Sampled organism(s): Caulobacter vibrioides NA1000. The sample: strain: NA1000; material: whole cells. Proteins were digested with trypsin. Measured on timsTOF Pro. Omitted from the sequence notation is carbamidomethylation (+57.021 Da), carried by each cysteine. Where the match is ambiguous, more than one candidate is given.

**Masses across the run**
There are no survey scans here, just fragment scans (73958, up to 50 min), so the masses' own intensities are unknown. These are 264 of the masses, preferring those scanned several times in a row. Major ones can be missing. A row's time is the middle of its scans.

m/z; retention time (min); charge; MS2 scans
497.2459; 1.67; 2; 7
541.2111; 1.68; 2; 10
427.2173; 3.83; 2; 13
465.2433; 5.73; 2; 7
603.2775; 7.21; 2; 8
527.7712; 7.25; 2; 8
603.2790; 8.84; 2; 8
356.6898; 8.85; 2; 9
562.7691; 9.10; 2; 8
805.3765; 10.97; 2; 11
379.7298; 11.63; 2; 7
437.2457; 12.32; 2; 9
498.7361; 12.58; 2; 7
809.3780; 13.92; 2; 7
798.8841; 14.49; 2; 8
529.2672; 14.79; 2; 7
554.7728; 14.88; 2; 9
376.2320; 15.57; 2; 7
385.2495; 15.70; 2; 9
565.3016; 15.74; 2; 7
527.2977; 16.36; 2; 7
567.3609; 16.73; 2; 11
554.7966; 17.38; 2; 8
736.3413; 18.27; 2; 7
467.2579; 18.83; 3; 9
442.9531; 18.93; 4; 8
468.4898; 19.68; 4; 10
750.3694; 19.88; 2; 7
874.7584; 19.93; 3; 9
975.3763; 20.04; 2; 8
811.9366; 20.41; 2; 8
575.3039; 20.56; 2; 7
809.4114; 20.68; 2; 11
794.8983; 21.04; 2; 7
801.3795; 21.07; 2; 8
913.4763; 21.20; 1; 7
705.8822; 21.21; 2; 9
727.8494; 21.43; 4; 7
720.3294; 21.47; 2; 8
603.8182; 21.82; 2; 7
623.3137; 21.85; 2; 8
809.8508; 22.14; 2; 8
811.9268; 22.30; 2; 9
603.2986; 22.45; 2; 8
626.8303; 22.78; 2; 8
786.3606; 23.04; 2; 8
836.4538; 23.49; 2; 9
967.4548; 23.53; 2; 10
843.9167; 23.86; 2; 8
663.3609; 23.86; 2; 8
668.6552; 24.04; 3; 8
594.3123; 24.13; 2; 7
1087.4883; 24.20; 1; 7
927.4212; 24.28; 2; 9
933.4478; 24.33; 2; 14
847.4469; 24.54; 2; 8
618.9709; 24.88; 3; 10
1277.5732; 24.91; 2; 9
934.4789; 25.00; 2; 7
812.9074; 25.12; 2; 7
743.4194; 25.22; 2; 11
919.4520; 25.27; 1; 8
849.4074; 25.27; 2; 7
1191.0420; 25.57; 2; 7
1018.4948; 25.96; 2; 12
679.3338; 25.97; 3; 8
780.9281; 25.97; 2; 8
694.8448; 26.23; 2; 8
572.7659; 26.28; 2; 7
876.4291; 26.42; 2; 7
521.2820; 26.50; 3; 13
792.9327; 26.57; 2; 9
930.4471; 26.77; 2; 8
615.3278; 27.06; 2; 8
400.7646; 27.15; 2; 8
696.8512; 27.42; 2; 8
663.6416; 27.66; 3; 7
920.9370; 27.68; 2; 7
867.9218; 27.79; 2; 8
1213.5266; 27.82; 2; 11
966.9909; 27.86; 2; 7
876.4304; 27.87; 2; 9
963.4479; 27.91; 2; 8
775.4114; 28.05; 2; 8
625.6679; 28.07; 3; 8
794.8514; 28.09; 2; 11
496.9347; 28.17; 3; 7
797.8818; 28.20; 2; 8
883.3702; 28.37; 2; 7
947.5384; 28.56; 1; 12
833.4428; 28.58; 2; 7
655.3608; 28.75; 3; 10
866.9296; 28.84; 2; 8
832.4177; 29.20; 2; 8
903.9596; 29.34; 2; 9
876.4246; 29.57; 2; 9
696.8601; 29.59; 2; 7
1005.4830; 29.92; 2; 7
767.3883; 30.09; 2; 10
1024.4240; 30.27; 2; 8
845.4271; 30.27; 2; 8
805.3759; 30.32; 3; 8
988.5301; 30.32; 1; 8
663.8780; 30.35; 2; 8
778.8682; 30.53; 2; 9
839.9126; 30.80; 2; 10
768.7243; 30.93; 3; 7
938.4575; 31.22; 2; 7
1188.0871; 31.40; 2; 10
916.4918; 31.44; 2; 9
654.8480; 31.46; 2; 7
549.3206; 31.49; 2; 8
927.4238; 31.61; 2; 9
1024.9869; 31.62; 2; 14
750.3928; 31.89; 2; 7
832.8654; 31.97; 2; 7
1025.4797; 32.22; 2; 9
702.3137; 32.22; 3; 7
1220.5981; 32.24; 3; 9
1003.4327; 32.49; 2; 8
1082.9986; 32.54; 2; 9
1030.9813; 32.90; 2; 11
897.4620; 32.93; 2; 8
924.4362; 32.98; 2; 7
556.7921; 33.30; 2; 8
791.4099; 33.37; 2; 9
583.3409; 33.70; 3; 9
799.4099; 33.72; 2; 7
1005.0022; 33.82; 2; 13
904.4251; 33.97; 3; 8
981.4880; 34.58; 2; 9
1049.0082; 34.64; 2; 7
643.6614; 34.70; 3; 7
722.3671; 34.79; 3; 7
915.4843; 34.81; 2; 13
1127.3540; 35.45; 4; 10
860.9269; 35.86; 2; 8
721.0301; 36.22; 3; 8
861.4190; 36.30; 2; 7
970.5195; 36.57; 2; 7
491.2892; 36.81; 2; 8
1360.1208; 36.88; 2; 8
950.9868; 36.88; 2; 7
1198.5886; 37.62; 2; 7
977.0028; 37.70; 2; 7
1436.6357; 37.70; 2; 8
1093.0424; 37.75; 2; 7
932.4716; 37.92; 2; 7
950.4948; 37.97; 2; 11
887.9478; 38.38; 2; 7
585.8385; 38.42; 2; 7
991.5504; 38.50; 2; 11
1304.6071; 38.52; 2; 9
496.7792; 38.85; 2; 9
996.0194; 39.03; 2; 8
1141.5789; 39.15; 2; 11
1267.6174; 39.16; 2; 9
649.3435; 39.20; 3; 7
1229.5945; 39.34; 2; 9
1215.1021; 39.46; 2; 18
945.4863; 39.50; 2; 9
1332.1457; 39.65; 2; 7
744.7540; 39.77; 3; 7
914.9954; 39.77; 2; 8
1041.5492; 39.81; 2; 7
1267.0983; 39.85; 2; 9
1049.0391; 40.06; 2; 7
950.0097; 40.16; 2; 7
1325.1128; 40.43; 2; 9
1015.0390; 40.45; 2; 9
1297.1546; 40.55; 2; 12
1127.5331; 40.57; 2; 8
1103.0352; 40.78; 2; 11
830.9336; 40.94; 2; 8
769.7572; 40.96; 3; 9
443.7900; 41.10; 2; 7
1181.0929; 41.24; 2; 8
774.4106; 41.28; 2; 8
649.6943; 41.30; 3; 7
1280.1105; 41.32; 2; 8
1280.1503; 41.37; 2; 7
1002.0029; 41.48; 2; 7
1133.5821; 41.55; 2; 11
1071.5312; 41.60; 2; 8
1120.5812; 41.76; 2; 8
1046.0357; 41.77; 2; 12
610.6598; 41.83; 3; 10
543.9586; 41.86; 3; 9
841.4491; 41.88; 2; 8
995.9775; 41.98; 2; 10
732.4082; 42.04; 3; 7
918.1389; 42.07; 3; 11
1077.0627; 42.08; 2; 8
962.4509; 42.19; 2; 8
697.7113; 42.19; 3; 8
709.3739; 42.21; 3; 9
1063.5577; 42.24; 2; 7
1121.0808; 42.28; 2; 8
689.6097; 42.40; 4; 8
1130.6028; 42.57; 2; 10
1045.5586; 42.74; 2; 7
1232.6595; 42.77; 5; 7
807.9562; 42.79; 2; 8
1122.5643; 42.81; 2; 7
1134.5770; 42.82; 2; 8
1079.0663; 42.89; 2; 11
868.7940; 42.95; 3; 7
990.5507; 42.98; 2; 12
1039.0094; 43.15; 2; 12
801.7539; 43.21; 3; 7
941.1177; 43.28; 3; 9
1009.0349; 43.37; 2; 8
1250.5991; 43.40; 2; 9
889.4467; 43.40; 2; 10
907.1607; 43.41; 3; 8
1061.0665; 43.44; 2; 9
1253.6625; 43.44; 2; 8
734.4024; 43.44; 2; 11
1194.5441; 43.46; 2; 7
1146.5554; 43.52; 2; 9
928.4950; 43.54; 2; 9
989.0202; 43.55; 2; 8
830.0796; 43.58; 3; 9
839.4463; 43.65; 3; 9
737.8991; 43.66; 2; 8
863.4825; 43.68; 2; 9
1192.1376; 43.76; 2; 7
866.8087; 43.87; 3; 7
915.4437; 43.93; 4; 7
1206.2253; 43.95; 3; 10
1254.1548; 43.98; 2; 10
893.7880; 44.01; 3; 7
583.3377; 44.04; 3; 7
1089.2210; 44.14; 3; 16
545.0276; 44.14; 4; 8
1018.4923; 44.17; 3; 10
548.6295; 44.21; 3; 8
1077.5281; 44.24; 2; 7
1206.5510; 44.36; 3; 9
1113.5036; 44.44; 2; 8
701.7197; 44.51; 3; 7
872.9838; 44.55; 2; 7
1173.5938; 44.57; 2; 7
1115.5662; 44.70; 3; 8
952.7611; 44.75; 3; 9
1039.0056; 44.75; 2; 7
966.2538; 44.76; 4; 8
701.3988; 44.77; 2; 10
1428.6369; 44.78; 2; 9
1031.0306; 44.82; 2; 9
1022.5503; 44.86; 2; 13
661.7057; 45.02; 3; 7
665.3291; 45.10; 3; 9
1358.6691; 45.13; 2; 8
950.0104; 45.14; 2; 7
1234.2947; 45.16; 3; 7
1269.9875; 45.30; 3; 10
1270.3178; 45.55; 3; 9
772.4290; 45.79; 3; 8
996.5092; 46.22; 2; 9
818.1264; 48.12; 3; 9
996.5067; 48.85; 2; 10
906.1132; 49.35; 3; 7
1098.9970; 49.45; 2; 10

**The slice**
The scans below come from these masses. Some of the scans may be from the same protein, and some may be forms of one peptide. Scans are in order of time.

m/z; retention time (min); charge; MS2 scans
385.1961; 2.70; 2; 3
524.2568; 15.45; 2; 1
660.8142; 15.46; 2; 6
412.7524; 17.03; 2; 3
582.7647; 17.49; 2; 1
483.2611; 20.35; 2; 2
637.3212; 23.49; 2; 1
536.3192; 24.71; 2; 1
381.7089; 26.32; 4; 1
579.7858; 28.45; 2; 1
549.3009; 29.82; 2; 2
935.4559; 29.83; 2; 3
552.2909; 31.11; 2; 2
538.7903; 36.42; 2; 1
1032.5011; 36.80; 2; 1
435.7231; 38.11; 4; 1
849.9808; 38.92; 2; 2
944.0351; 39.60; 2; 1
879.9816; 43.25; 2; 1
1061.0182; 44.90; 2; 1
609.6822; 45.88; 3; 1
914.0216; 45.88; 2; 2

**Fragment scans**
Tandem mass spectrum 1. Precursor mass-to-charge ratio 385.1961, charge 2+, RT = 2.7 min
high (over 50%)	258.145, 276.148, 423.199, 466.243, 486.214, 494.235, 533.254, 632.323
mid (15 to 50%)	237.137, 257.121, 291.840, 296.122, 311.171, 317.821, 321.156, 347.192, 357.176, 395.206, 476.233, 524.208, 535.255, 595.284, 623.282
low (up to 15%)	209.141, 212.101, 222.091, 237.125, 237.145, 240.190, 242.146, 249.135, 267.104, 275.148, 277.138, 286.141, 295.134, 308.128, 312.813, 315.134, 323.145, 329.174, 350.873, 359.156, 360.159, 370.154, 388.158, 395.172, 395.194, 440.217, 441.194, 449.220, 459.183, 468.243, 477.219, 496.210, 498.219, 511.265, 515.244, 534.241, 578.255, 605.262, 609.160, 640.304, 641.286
Peptide candidates:
- HVGEAEK - very high
Source protein: Carboxymethylenebutenolidase (CCNA_03874, A0A0H3CEA0)
Peak identities: a2+ at 209.14, b4++ at 212.10, b2+ at 237.14, y2-H2O+ at 258.15, b3-H2O+ at 276.15, int(VGE) at 286.14, y3+ at 347.19, int(VGEA) at 357.18, a4+ at 395.21, b4+ at 423.20, a5+ at 466.24, y4+ at 476.23, b5+ at 494.24, y5-H2O+ at 515.24, y5+ at 533.25, a6+ at 595.28, b6-H2O+ at 605.26, b6+ at 623.28, y6+ at 632.32

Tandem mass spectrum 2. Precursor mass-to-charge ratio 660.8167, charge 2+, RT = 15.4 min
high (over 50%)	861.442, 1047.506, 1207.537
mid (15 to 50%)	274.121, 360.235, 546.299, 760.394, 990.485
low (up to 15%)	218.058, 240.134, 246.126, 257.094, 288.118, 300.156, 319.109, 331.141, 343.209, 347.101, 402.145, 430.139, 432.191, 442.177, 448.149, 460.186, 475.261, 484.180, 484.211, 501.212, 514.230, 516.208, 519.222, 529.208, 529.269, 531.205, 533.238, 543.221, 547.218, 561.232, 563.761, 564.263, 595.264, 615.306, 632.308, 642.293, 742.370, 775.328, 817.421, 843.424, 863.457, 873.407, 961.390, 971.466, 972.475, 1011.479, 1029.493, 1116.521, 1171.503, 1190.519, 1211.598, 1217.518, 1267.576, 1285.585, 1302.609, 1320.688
Peptide candidates:
- LCGETVDADGKR - very high
Source protein: Probable glycine dehydrogenase (decarboxylating) subunit 1 (gcvPA, B8H4V4)
Peak identities: int(CG) at 218.06, a2+ at 246.13, b2+ at 274.12, int(GET) at 288.12, b3+ at 331.14, y3-NH3+ at 343.21, int(CGE) at 347.10, y3+ at 360.24, a4+ at 432.19, b4-H2O+ at 442.18, int(CGET) at 448.15, b4+ at 460.19, y4+ at 475.26, y5-NH3+ at 529.27, a5+ at 533.24, b5-H2O+ at 543.22, y5+ at 546.30, b5+ at 561.23, y11-H2O++ at 595.26, b6-H2O+ at 642.29, y7+ at 760.39, b7+ at 775.33, y8-H2O+ at 843.42, y8+ at 861.44, b9+ at 961.39, y9-H2O+ at 972.48, y9+ at 990.49, y10-H2O+ at 1029.49, y10+ at 1047.51, y11-NH3+ at 1190.52, y11+ at 1207.54

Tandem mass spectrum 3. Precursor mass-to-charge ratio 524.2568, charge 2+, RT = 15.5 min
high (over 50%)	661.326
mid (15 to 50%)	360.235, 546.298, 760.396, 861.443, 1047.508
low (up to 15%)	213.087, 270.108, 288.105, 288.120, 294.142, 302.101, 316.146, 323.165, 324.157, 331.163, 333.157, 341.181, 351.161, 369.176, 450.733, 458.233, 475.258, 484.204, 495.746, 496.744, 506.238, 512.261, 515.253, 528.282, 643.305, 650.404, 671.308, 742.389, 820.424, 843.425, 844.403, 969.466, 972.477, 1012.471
Relative to scan 2, the neutral mass is about 273.12 Da lighter. Recurring here: scan 2's y3+, y4+, y5+, y7+ and y8+. Moved by the same mass: that scan's b5+ to 288.12 (b3+ here).
Peptide candidates:
- GETVDADGKR - very high
Source protein: Probable glycine dehydrogenase (decarboxylating) subunit 1 (gcvPA, B8H4V4)
Peak identities: b3-H2O+ at 270.11, b3+ at 288.12, int(DAD) at 302.10, y6++ at 331.16, y3+ at 360.24, b4-H2O+ at 369.18, y4-NH3+ at 458.23, y4+ at 475.26, b5-H2O+ at 484.20, y9++ at 495.75, precursor-H2O++ at 515.25, y5-H2O+ at 528.28, y5+ at 546.30, y6+ at 661.33, y7-H2O+ at 742.39, y7+ at 760.40, y8-H2O+ at 843.43, y8+ at 861.44, y9-H2O+ at 972.48, precursor+ at 1047.51

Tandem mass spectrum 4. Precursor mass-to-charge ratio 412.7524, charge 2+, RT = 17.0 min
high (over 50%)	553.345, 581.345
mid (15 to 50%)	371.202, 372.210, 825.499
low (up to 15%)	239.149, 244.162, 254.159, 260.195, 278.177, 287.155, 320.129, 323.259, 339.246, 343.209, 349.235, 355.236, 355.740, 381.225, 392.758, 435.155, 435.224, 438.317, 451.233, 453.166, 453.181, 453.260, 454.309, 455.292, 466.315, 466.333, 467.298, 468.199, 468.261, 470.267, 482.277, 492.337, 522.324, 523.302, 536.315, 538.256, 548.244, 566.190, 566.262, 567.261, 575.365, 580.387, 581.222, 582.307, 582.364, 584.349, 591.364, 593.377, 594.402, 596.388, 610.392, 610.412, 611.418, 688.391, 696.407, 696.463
Peptide candidates:
- DVRPLPK - very high
Source protein: Lipoprotein (CCNA_03961, A0A0H3IZE7)
Peak identities: y2+ at 244.16, a3+ at 343.21, y6++ at 355.24, b3+ at 371.20, b4-NH3+ at 451.23, y4+ at 454.31, int(VRPL) at 466.32, b4+ at 468.26, b5+ at 581.35, y5-NH3+ at 593.38, y5+ at 610.41

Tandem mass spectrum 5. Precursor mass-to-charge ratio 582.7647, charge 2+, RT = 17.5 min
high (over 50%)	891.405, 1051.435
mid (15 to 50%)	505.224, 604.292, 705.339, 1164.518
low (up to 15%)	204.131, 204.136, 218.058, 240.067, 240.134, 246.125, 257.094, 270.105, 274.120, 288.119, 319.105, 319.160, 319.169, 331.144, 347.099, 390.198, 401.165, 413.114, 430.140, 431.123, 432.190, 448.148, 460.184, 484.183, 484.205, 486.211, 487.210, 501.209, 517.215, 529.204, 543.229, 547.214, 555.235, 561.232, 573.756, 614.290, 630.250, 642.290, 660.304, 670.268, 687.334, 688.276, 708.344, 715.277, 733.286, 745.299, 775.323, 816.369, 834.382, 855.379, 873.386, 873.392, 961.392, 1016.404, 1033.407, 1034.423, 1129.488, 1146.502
Against scan 2, the neutral mass is about 156.10 Da lighter. Shared peaks include scan 2's b2+, b3+, b4+, b5+, b7+ and b9+. Shifted by that mass: scan 2's y3+ to 204.14 (y2+ here), y4+ to 319.16 (y3+ here), y5+ to 390.20 (y4+ here), y7+ to 604.29 (y6+ here), y8+ to 705.34 (y7+ here).
Peptide candidates:
- LCGETVDADGK - very high
Source protein: Probable glycine dehydrogenase (decarboxylating) subunit 1 (gcvPA, B8H4V4)
Peak identities: y2+ at 204.14, int(CG) at 218.06, a2+ at 246.13, int(GET-H2O) at 270.11, b2+ at 274.12, int(GET) at 288.12, y3+ at 319.16, b3+ at 331.14, int(CGE) at 347.10, y4+ at 390.20, int(VDAD) at 401.17, a4+ at 432.19, int(CGET) at 448.15, b4+ at 460.18, y5-H2O+ at 487.21, y5+ at 505.22, y10-H2O++ at 517.22, b5+ at 561.23, precursor-H2O++ at 573.76, y6+ at 604.29, b6-H2O+ at 642.29, b6+ at 660.30, y7-H2O+ at 687.33, y7+ at 705.34, b7+ at 775.32, y8-H2O+ at 816.37, y8+ at 834.38, y9-H2O+ at 873.39, y9+ at 891.41, b9+ at 961.39, y10+ at 1051.44, precursor+ at 1164.52

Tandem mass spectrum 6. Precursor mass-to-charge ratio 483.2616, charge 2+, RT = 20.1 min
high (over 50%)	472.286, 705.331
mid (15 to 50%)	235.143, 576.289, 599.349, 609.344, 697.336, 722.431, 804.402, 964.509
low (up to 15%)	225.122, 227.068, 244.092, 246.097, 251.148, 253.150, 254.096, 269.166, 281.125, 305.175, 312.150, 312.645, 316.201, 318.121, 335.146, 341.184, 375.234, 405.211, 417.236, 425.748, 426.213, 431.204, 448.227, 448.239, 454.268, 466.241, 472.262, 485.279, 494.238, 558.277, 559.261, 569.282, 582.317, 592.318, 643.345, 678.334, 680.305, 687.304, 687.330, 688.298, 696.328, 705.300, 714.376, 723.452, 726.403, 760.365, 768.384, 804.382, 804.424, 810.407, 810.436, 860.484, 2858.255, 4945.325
Peptide candidates:
- DQLHPSLR - very high
Source protein: rRNA methylase (CCNA_01385, A0A0H3C7Y8)
Peak identities: b2-NH3+ at 227.07, b2+ at 244.09, y5++ at 305.18, y3+ at 375.23, y7-NH3++ at 417.24, y7++ at 425.75, y4-H2O+ at 454.27, a4+ at 466.24, y4+ at 472.29, b4+ at 494.24, y5-NH3+ at 592.32, y5+ at 609.34, y6+ at 722.43

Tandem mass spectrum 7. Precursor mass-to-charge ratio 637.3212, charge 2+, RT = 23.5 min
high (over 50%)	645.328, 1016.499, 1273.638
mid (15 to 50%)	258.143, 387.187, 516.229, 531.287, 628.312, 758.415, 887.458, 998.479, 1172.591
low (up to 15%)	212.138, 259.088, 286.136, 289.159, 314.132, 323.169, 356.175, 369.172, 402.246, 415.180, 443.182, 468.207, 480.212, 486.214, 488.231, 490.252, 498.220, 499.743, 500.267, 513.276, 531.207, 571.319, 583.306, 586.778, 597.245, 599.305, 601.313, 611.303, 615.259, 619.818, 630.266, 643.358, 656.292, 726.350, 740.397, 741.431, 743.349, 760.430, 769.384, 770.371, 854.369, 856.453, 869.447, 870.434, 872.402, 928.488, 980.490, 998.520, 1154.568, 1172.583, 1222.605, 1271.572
Peptide candidates: unidentified
Part of the spectrum fits: SADAADVAPAVER (2+), giving b6+ at 531.21, y5+ at 571.32, y7+ at 741.43, y8+ at 856.45, y10+ at 998.52

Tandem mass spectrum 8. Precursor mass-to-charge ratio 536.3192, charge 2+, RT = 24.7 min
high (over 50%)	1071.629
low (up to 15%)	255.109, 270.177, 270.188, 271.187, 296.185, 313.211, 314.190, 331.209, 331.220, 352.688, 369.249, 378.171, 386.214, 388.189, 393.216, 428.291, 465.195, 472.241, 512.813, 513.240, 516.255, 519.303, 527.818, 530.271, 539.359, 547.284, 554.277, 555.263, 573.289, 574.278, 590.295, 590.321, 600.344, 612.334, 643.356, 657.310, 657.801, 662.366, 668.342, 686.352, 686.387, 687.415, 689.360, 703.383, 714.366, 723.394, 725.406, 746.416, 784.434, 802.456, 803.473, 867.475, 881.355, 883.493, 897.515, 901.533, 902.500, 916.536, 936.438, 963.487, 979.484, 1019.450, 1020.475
Peptide candidates:
- GLVVIGSDRR - very high
Source protein: Family 67 glycosyl hydrolase protein (CCNA_00578, A0A0H3C783)
Peak identities: b3+ at 270.18, y2-H2O+ at 313.21, y2-NH3+ at 314.19, y2+ at 331.22, b4+ at 369.25, y7-NH3++ at 393.22, y4-NH3+ at 516.26, b6+ at 539.36, y5+ at 590.30, y6-NH3+ at 686.35, y6+ at 703.38, b8-H2O+ at 723.39, y7-H2O+ at 784.43, y7+ at 802.46, y8-H2O+ at 883.49, b9+ at 897.52, y8+ at 901.53, precursor+ at 1071.63

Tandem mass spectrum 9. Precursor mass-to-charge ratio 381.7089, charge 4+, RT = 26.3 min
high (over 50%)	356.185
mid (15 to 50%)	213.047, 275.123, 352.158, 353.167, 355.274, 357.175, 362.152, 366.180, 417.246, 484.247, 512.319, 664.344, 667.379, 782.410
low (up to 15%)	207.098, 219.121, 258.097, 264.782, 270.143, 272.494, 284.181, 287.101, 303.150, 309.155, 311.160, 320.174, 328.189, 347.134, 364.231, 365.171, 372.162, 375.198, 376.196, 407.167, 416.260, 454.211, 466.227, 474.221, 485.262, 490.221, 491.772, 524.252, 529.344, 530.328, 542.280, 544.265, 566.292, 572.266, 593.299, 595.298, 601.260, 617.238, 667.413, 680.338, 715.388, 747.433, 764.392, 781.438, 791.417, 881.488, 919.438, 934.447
Peptide candidates:
- HHVPATVDHIIQ[Deamidated]R - high
Source protein: Probable glycine dehydrogenase (decarboxylating) subunit 1 (gcvPA, B8H4V4)
Peak identities: int(PAT) at 270.14, b2+ at 275.12, int(VDH) at 352.16, b3-H2O+ at 356.19, int(HII) at 364.23, y3+ at 417.25, y8++ at 491.77, y4-H2O+ at 512.32, y4+ at 530.33, b5+ at 542.28, y5+ at 667.38, y6-H2O+ at 764.39, y6+ at 782.41, y7+ at 881.49

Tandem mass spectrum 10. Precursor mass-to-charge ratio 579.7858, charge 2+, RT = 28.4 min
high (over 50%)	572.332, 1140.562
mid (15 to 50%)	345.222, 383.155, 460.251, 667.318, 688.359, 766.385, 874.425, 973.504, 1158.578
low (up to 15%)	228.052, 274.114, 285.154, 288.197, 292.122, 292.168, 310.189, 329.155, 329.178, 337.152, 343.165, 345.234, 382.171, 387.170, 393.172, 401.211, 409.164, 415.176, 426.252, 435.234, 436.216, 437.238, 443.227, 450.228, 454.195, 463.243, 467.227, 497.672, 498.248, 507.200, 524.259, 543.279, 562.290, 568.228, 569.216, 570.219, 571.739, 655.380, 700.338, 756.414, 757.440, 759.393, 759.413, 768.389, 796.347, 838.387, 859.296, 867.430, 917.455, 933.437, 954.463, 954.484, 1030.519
Peptide candidates: no confident match

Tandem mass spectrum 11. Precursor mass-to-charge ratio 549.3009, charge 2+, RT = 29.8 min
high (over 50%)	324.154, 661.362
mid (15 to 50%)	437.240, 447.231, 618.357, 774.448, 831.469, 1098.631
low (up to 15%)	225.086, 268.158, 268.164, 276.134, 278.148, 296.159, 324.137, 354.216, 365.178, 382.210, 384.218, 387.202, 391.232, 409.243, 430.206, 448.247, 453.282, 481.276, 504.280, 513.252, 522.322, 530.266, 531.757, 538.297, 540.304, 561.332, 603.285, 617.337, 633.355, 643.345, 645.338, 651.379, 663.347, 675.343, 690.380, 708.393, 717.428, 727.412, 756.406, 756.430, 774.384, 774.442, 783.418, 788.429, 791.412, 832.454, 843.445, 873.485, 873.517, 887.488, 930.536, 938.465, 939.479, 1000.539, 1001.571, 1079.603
Peptide candidates:
- [Gln->pyro-Glu]-QIALELTNGR - very high
Source protein: Permease (B7Z12_06610, A0A258D9Z0)
Peak identities: a3+ at 268.16, b3-H2O+ at 278.15, b3+ at 296.16, b4-H2O+ at 391.23, b4+ at 409.24, y4-NH3+ at 430.21, y8++ at 437.24, y4+ at 447.23, b5+ at 538.30, precursor-H2O++ at 540.30, b6-H2O+ at 633.36, b6+ at 651.38, y8+ at 873.49

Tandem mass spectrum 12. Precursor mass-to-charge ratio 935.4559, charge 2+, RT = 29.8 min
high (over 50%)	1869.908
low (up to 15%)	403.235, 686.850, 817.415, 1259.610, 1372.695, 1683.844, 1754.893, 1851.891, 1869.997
Peptide candidates:
- DAPVDLPHHAGELDVER - high
Source protein: Probable glycine dehydrogenase (decarboxylating) subunit 1 (gcvPA, B8H4V4)
Peak identities: y3+ at 403.24, y12++ at 686.85, y7+ at 817.42, y11+ at 1259.61, y12+ at 1372.70, y15+ at 1683.84, y16+ at 1754.89, precursor+ at 1869.91

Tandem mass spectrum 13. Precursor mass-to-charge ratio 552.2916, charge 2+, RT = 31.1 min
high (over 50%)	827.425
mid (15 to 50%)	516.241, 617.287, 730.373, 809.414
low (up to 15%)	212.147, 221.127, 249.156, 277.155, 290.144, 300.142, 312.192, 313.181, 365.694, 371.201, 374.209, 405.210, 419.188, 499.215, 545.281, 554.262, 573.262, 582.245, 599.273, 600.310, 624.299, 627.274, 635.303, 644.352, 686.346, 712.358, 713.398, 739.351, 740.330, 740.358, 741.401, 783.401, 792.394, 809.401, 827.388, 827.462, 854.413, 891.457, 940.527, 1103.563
Peptide candidates:
- YLPLTPEDR - very high
Source protein: Probable glycine dehydrogenase (decarboxylating) subunit 1 (gcvPA, B8H4V4)
Peak identities: a2+ at 249.16, b2+ at 277.16, y2+ at 290.14, y5-H2O++ at 300.14, int(PLT) at 312.19, y6++ at 365.69, b3+ at 374.21, y7-H2O++ at 405.21, y3+ at 419.19, y4-NH3+ at 499.22, y4+ at 516.24, y5-H2O+ at 599.27, y5+ at 617.29, y6-H2O+ at 712.36, y6+ at 730.37, y7-H2O+ at 809.41, y7+ at 827.43

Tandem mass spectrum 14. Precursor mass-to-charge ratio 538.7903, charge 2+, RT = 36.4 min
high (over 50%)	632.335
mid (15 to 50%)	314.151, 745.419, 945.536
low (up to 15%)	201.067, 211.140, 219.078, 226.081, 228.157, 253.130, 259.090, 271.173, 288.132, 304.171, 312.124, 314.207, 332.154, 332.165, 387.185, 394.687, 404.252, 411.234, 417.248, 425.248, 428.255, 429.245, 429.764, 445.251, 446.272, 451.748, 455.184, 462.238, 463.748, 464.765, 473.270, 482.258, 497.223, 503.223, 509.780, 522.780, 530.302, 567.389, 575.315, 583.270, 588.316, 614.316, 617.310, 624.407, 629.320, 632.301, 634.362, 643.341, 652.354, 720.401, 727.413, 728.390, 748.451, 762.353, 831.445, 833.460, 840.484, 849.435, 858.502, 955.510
Peptide candidates:
- MSLLGETGLR - very high
Source protein: Probable glycine dehydrogenase (decarboxylating) subunit 1 (gcvPA, B8H4V4)
Peak identities: b2-H2O+ at 201.07, b2+ at 219.08, y2-NH3+ at 271.17, a3+ at 304.17, b3-H2O+ at 314.15, int(SLL) at 314.21, b3+ at 332.17, y4-H2O+ at 428.26, y4-NH3+ at 429.25, b4+ at 445.25, y4+ at 446.27, y9-NH3++ at 464.77, y9++ at 473.27, y5+ at 575.32, y6-H2O+ at 614.32, y6+ at 632.34, y7-H2O+ at 727.41, y7-NH3+ at 728.39, y7+ at 745.42, y8-H2O+ at 840.48, y8+ at 858.50, y9+ at 945.54

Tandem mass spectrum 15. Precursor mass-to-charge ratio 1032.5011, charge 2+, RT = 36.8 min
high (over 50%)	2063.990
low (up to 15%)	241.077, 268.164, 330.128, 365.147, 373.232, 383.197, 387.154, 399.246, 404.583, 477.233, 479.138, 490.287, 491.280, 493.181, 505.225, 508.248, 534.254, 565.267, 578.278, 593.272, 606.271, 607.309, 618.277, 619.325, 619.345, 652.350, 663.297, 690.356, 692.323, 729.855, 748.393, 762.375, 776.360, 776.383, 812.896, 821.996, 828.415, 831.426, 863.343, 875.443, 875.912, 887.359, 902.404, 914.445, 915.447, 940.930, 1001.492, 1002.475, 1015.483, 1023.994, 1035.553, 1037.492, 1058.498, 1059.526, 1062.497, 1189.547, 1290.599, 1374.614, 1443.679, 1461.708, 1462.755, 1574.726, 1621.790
Peptide candidates:
- LAEEYGIVMGSSHAEAMLR - very high
Source protein: Family 67 glycosyl hydrolase protein (CCNA_00578, A0A0H3C783)
Peak identities: int(AEE) at 330.13, y4+ at 490.29, a5+ at 578.28, b5+ at 606.27, y5+ at 619.33, b6+ at 663.30, y6+ at 690.36, y14++ at 729.86, b7+ at 776.38, b8+ at 875.44, y16++ at 875.91, y8+ at 914.45, y8+ 13C at 915.45, y9+ at 1001.49, precursor-NH3++ at 1023.99, y10+ at 1058.50, y11+ at 1189.55, b13+ at 1374.61, b15+ at 1574.73, y15+ at 1621.79, precursor+ at 2063.99

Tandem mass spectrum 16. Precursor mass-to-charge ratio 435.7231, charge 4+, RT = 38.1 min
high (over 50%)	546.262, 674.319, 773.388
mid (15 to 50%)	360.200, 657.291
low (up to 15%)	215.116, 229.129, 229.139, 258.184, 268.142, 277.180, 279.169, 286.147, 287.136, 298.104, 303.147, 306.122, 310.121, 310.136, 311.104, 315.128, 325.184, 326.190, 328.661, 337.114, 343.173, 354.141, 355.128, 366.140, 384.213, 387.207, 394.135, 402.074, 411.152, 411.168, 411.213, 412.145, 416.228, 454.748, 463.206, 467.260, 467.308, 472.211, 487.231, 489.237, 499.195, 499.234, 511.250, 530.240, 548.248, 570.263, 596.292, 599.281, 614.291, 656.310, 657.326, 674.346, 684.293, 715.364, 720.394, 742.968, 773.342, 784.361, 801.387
Peptide candidates: none found

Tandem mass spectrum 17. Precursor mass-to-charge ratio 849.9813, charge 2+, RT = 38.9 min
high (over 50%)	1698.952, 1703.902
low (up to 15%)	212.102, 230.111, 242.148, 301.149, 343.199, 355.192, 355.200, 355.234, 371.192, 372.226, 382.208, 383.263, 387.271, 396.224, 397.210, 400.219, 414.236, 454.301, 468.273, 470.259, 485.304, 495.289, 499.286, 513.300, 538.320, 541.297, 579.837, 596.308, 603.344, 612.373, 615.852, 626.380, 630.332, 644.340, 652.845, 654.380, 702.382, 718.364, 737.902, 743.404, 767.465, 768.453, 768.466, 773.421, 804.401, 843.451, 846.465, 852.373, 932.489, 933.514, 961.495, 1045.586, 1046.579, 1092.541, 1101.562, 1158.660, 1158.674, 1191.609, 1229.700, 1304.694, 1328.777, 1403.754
Peptide candidates:
- GAELVALIKPQFEAGR - high
Source protein: rRNA methylase (CCNA_01385, A0A0H3C7Y8)
Peak identities: a3+ at 230.11, a4+ at 343.20, b4+ at 371.19, b5+ at 470.26, a6+ at 513.30, b6+ at 541.30, y10++ at 579.84, b7+ at 654.38, b8+ at 767.47, y7+ at 804.40, y8+ at 932.49, y9+ at 1045.59, y10+ at 1158.66, y11+ at 1229.70, y12+ at 1328.78, precursor+ at 1698.95

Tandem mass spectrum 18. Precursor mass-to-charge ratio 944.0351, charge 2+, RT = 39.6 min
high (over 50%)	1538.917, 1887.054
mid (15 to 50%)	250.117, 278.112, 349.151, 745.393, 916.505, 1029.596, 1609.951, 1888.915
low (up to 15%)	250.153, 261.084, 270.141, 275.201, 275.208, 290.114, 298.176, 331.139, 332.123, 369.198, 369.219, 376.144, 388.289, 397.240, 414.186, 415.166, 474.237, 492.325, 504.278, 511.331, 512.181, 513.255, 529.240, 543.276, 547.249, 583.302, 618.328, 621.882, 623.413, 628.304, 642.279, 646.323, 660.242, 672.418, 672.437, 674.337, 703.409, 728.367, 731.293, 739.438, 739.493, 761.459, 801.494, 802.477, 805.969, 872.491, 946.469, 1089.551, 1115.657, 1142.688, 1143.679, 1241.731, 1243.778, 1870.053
Peptide candidates:
- NYAPTVVLLDEGNLIKK - very high
Source protein: Aspartate 1-decarboxylase (panD, B8GYS2)
Peak identities: a2+ at 250.12, b2-NH3+ at 261.08, y2+ at 275.21, b2+ at 278.11, int(PTV) at 298.18, b3-H2O+ at 331.14, b3-NH3+ at 332.12, b3+ at 349.15, y3+ at 388.29, b5-H2O+ at 529.24, b5+ at 547.25, a6+ at 618.33, int(PTVVLL) at 623.41, b6-H2O+ at 628.30, b6+ at 646.32, y6+ at 672.44, b7-NH3+ at 728.37, b7+ at 745.39, y14-NH3++ at 761.46, y7+ at 801.49, y8+ at 916.51, y9+ at 1029.60, y10+ at 1142.69, y11+ at 1241.73, y14+ at 1538.92, y15+ at 1609.95, precursor+ at 1887.05

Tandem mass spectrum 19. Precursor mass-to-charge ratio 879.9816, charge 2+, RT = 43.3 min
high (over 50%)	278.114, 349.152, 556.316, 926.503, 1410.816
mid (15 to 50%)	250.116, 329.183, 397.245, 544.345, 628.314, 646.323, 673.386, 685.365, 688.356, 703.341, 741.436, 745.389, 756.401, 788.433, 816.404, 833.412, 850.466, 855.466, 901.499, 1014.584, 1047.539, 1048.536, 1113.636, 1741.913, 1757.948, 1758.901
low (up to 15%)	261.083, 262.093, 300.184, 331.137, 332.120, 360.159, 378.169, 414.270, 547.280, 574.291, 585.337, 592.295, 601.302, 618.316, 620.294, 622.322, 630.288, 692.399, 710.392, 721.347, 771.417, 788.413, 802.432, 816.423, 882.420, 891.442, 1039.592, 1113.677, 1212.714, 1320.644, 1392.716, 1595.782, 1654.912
Compared with scan 18, this peptide measures about 128.11 Da lighter. The peaks in common include that scan's b2+, b3+, b6+ and b7+. Shifted by that mass: scan 18's y7+ to 673.39 (y6+ here), y8+ to 788.41 (y7+ here), y9+ to 901.50 (y8+ here), y10+ to 1014.58 (y9+ here), y11+ to 1113.64 (y10+ here).
Peptide candidates:
- NYAPTVVLLDEGNLIK - very high
Source protein: Aspartate 1-decarboxylase (panD, B8GYS2)
Peak identities: a2+ at 250.12, b2-NH3+ at 261.08, b2+ at 278.11, b3-H2O+ at 331.14, b3-NH3+ at 332.12, b3+ at 349.15, int(PTVV) at 397.25, y5+ at 544.35, b6-H2O+ at 628.31, b6+ at 646.32, y6+ at 673.39, y14++ at 741.44, b7+ at 745.39, y7+ at 788.41, y8+ at 901.50, y9+ at 1014.58, y10+ at 1113.64, y11+ at 1212.71, y13+ at 1410.82
Looks chimeric with: TEFLETLGLAEPGLNR (2+), giving b3+ at 378.17, y5+ at 556.32, b5+ at 620.29, y6+ at 685.37, y7+ at 756.40, b8+ at 891.44, y9+ at 926.50, y10+ at 1039.59

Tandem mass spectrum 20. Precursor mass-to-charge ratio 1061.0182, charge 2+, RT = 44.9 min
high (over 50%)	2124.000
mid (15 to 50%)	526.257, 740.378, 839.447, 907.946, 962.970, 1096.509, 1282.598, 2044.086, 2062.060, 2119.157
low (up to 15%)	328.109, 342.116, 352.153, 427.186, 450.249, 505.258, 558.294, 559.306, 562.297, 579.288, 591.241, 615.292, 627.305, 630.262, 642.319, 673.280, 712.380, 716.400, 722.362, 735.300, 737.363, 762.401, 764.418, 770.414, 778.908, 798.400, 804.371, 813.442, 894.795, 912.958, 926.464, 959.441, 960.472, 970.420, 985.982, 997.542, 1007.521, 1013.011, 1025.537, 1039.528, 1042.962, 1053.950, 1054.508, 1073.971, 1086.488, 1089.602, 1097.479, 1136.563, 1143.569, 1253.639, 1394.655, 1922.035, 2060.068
Peptide candidates:
- VPDDVTIVWPDDNFGYIR - high
Source protein: Family 67 glycosyl hydrolase protein (CCNA_00578, A0A0H3C783)
Peak identities: b4+ at 427.19, b5+ at 526.26, b6+ at 627.31, b7-H2O+ at 722.36, b7+ at 740.38, y13++ at 798.40, b8+ at 839.45, y16++ at 962.97, a9+ at 997.54, b9-H2O+ at 1007.52, b9+ at 1025.54, y9+ at 1096.51, y10+ at 1282.60

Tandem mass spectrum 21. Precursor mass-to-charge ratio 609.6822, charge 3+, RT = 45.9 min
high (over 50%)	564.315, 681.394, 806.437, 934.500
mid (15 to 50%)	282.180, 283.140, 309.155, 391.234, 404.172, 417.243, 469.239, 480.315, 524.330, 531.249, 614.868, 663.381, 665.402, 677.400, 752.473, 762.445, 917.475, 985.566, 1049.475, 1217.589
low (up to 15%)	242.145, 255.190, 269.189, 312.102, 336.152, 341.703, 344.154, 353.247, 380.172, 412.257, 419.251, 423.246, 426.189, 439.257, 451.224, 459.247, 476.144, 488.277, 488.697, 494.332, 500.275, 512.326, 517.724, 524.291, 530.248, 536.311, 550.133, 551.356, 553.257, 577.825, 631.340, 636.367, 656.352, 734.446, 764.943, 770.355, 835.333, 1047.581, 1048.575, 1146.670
Peptide candidates:
- AASAPAIVVIQEIFGVNK - high
Source protein: Carboxymethylenebutenolidase (CCNA_03874, A0A0H3CEA0)
Peak identities: int(PAI) at 282.18, b4-H2O+ at 283.14, y4+ at 417.24, b6-H2O+ at 451.22, y8-NH3++ at 459.25, b6+ at 469.24, int(PAIVV) at 480.32, y9++ at 524.29, y5+ at 564.32, b8-H2O+ at 663.38, y6+ at 677.40, b8+ at 681.39, b9-H2O+ at 762.45, y7+ at 806.44, y8-NH3+ at 917.48, y8+ at 934.50, y9+ at 1047.58, y10+ at 1146.67

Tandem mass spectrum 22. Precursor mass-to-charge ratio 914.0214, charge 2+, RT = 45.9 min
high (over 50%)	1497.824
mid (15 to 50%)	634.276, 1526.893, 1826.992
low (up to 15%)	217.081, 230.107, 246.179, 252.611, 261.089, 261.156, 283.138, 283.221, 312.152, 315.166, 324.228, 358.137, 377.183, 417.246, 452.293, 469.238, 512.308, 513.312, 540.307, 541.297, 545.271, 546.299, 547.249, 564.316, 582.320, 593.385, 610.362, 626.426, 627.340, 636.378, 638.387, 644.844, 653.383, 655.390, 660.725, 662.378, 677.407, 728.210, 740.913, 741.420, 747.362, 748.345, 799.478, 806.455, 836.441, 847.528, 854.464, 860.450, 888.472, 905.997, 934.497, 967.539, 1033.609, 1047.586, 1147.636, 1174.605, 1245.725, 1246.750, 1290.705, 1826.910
The same neutral mass as scan 21, in a different charge state and at about the same time. Shared peaks include that scan's b6+, y4+, y5+, y6+, y7+, y8+ and y9+.
Peptide candidates:
- AASAPAIVVIQEIFGVNK - very high
Source protein: Carboxymethylenebutenolidase (CCNA_03874, A0A0H3CEA0)
Peak identities: y2+ at 261.16, b4-H2O+ at 283.14, y4+ at 417.25, b6+ at 469.24, y5+ at 564.32, b7+ at 582.32, y6+ at 677.41, y15++ at 799.48, y7+ at 806.46, y8+ at 934.50, y9+ at 1047.59, y11+ at 1245.73, y14+ at 1526.89
Looks chimeric with: NTIPILSNILLSAEGDR (2+), giving y5+ at 547.25, y6+ at 634.28, y7+ at 747.36, y8+ at 860.45, y11+ at 1174.61, y14+ at 1497.82

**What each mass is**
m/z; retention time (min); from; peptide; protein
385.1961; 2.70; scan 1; HVGEAEK; Carboxymethylenebutenolidase (A0A0H3CEA0)
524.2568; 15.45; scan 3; GETVDADGKR; gcvPA
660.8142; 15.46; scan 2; LCGETVDADGKR; gcvPA
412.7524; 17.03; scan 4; DVRPLPK; Lipoprotein (A0A0H3IZE7)
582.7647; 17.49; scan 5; LCGETVDADGK; gcvPA
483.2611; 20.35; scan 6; DQLHPSLR; rRNA methylase (A0A0H3C7Y8)
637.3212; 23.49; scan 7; no label; -
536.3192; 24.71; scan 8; GLVVIGSDRR; Family 67 glycosyl hydrolase protein (A0A0H3C783)
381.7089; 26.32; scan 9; HHVPATVDHIIQ[Deamidated]R; gcvPA
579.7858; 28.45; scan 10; no label; -
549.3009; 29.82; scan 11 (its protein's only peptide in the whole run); [Gln->pyro-Glu]-QIALELTNGR; Permease (A0A258D9Z0) (rests on one peptide)
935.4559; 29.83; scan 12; DAPVDLPHHAGELDVER; gcvPA
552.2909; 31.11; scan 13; YLPLTPEDR; gcvPA
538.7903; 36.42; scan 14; MSLLGETGLR; gcvPA
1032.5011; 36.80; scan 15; LAEEYGIVMGSSHAEAMLR; Family 67 glycosyl hydrolase protein (A0A0H3C783)
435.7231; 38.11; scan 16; no label; -
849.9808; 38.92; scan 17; GAELVALIKPQFEAGR; rRNA methylase (A0A0H3C7Y8)
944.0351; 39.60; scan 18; NYAPTVVLLDEGNLIKK; panD
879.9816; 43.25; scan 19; NYAPTVVLLDEGNLIK; panD
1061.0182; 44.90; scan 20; VPDDVTIVWPDDNFGYIR; Family 67 glycosyl hydrolase protein (A0A0H3C783)
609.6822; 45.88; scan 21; AASAPAIVVIQEIFGVNK; Carboxymethylenebutenolidase (A0A0H3CEA0)
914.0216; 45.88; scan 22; AASAPAIVVIQEIFGVNK; Carboxymethylenebutenolidase (A0A0H3CEA0)

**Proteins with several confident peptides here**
- Scans 1, 21 and 22: 2 peptides of Carboxymethylenebutenolidase (CCNA_03874, A0A0H3CEA0). These scans cover residues 23-40 and 150-156 of its 231 residues.
- Scans 2, 3, 5, 9, 12, 13 and 14: 7 peptides of Probable glycine dehydrogenase (decarboxylating) subunit 1 (gcvPA, B8H4V4). These scans cover residues 3-11, 37-53, 79-91, 292-303 and 340-349 of its 448 residues.
- Scans 6 and 17: 2 peptides of rRNA methylase (CCNA_01385, A0A0H3C7Y8). These scans cover residues 113-120 and 171-186 of its 243 residues.
- Scans 8, 15 and 20: 3 peptides of Family 67 glycosyl hydrolase protein (CCNA_00578, A0A0H3C783). These scans cover residues 150-159, 274-292 and 399-416 of its 845 residues.
- Scans 18 and 19: 2 peptides of Aspartate 1-decarboxylase (panD, B8GYS2). These scans cover residues 100-116 of its 118 residues.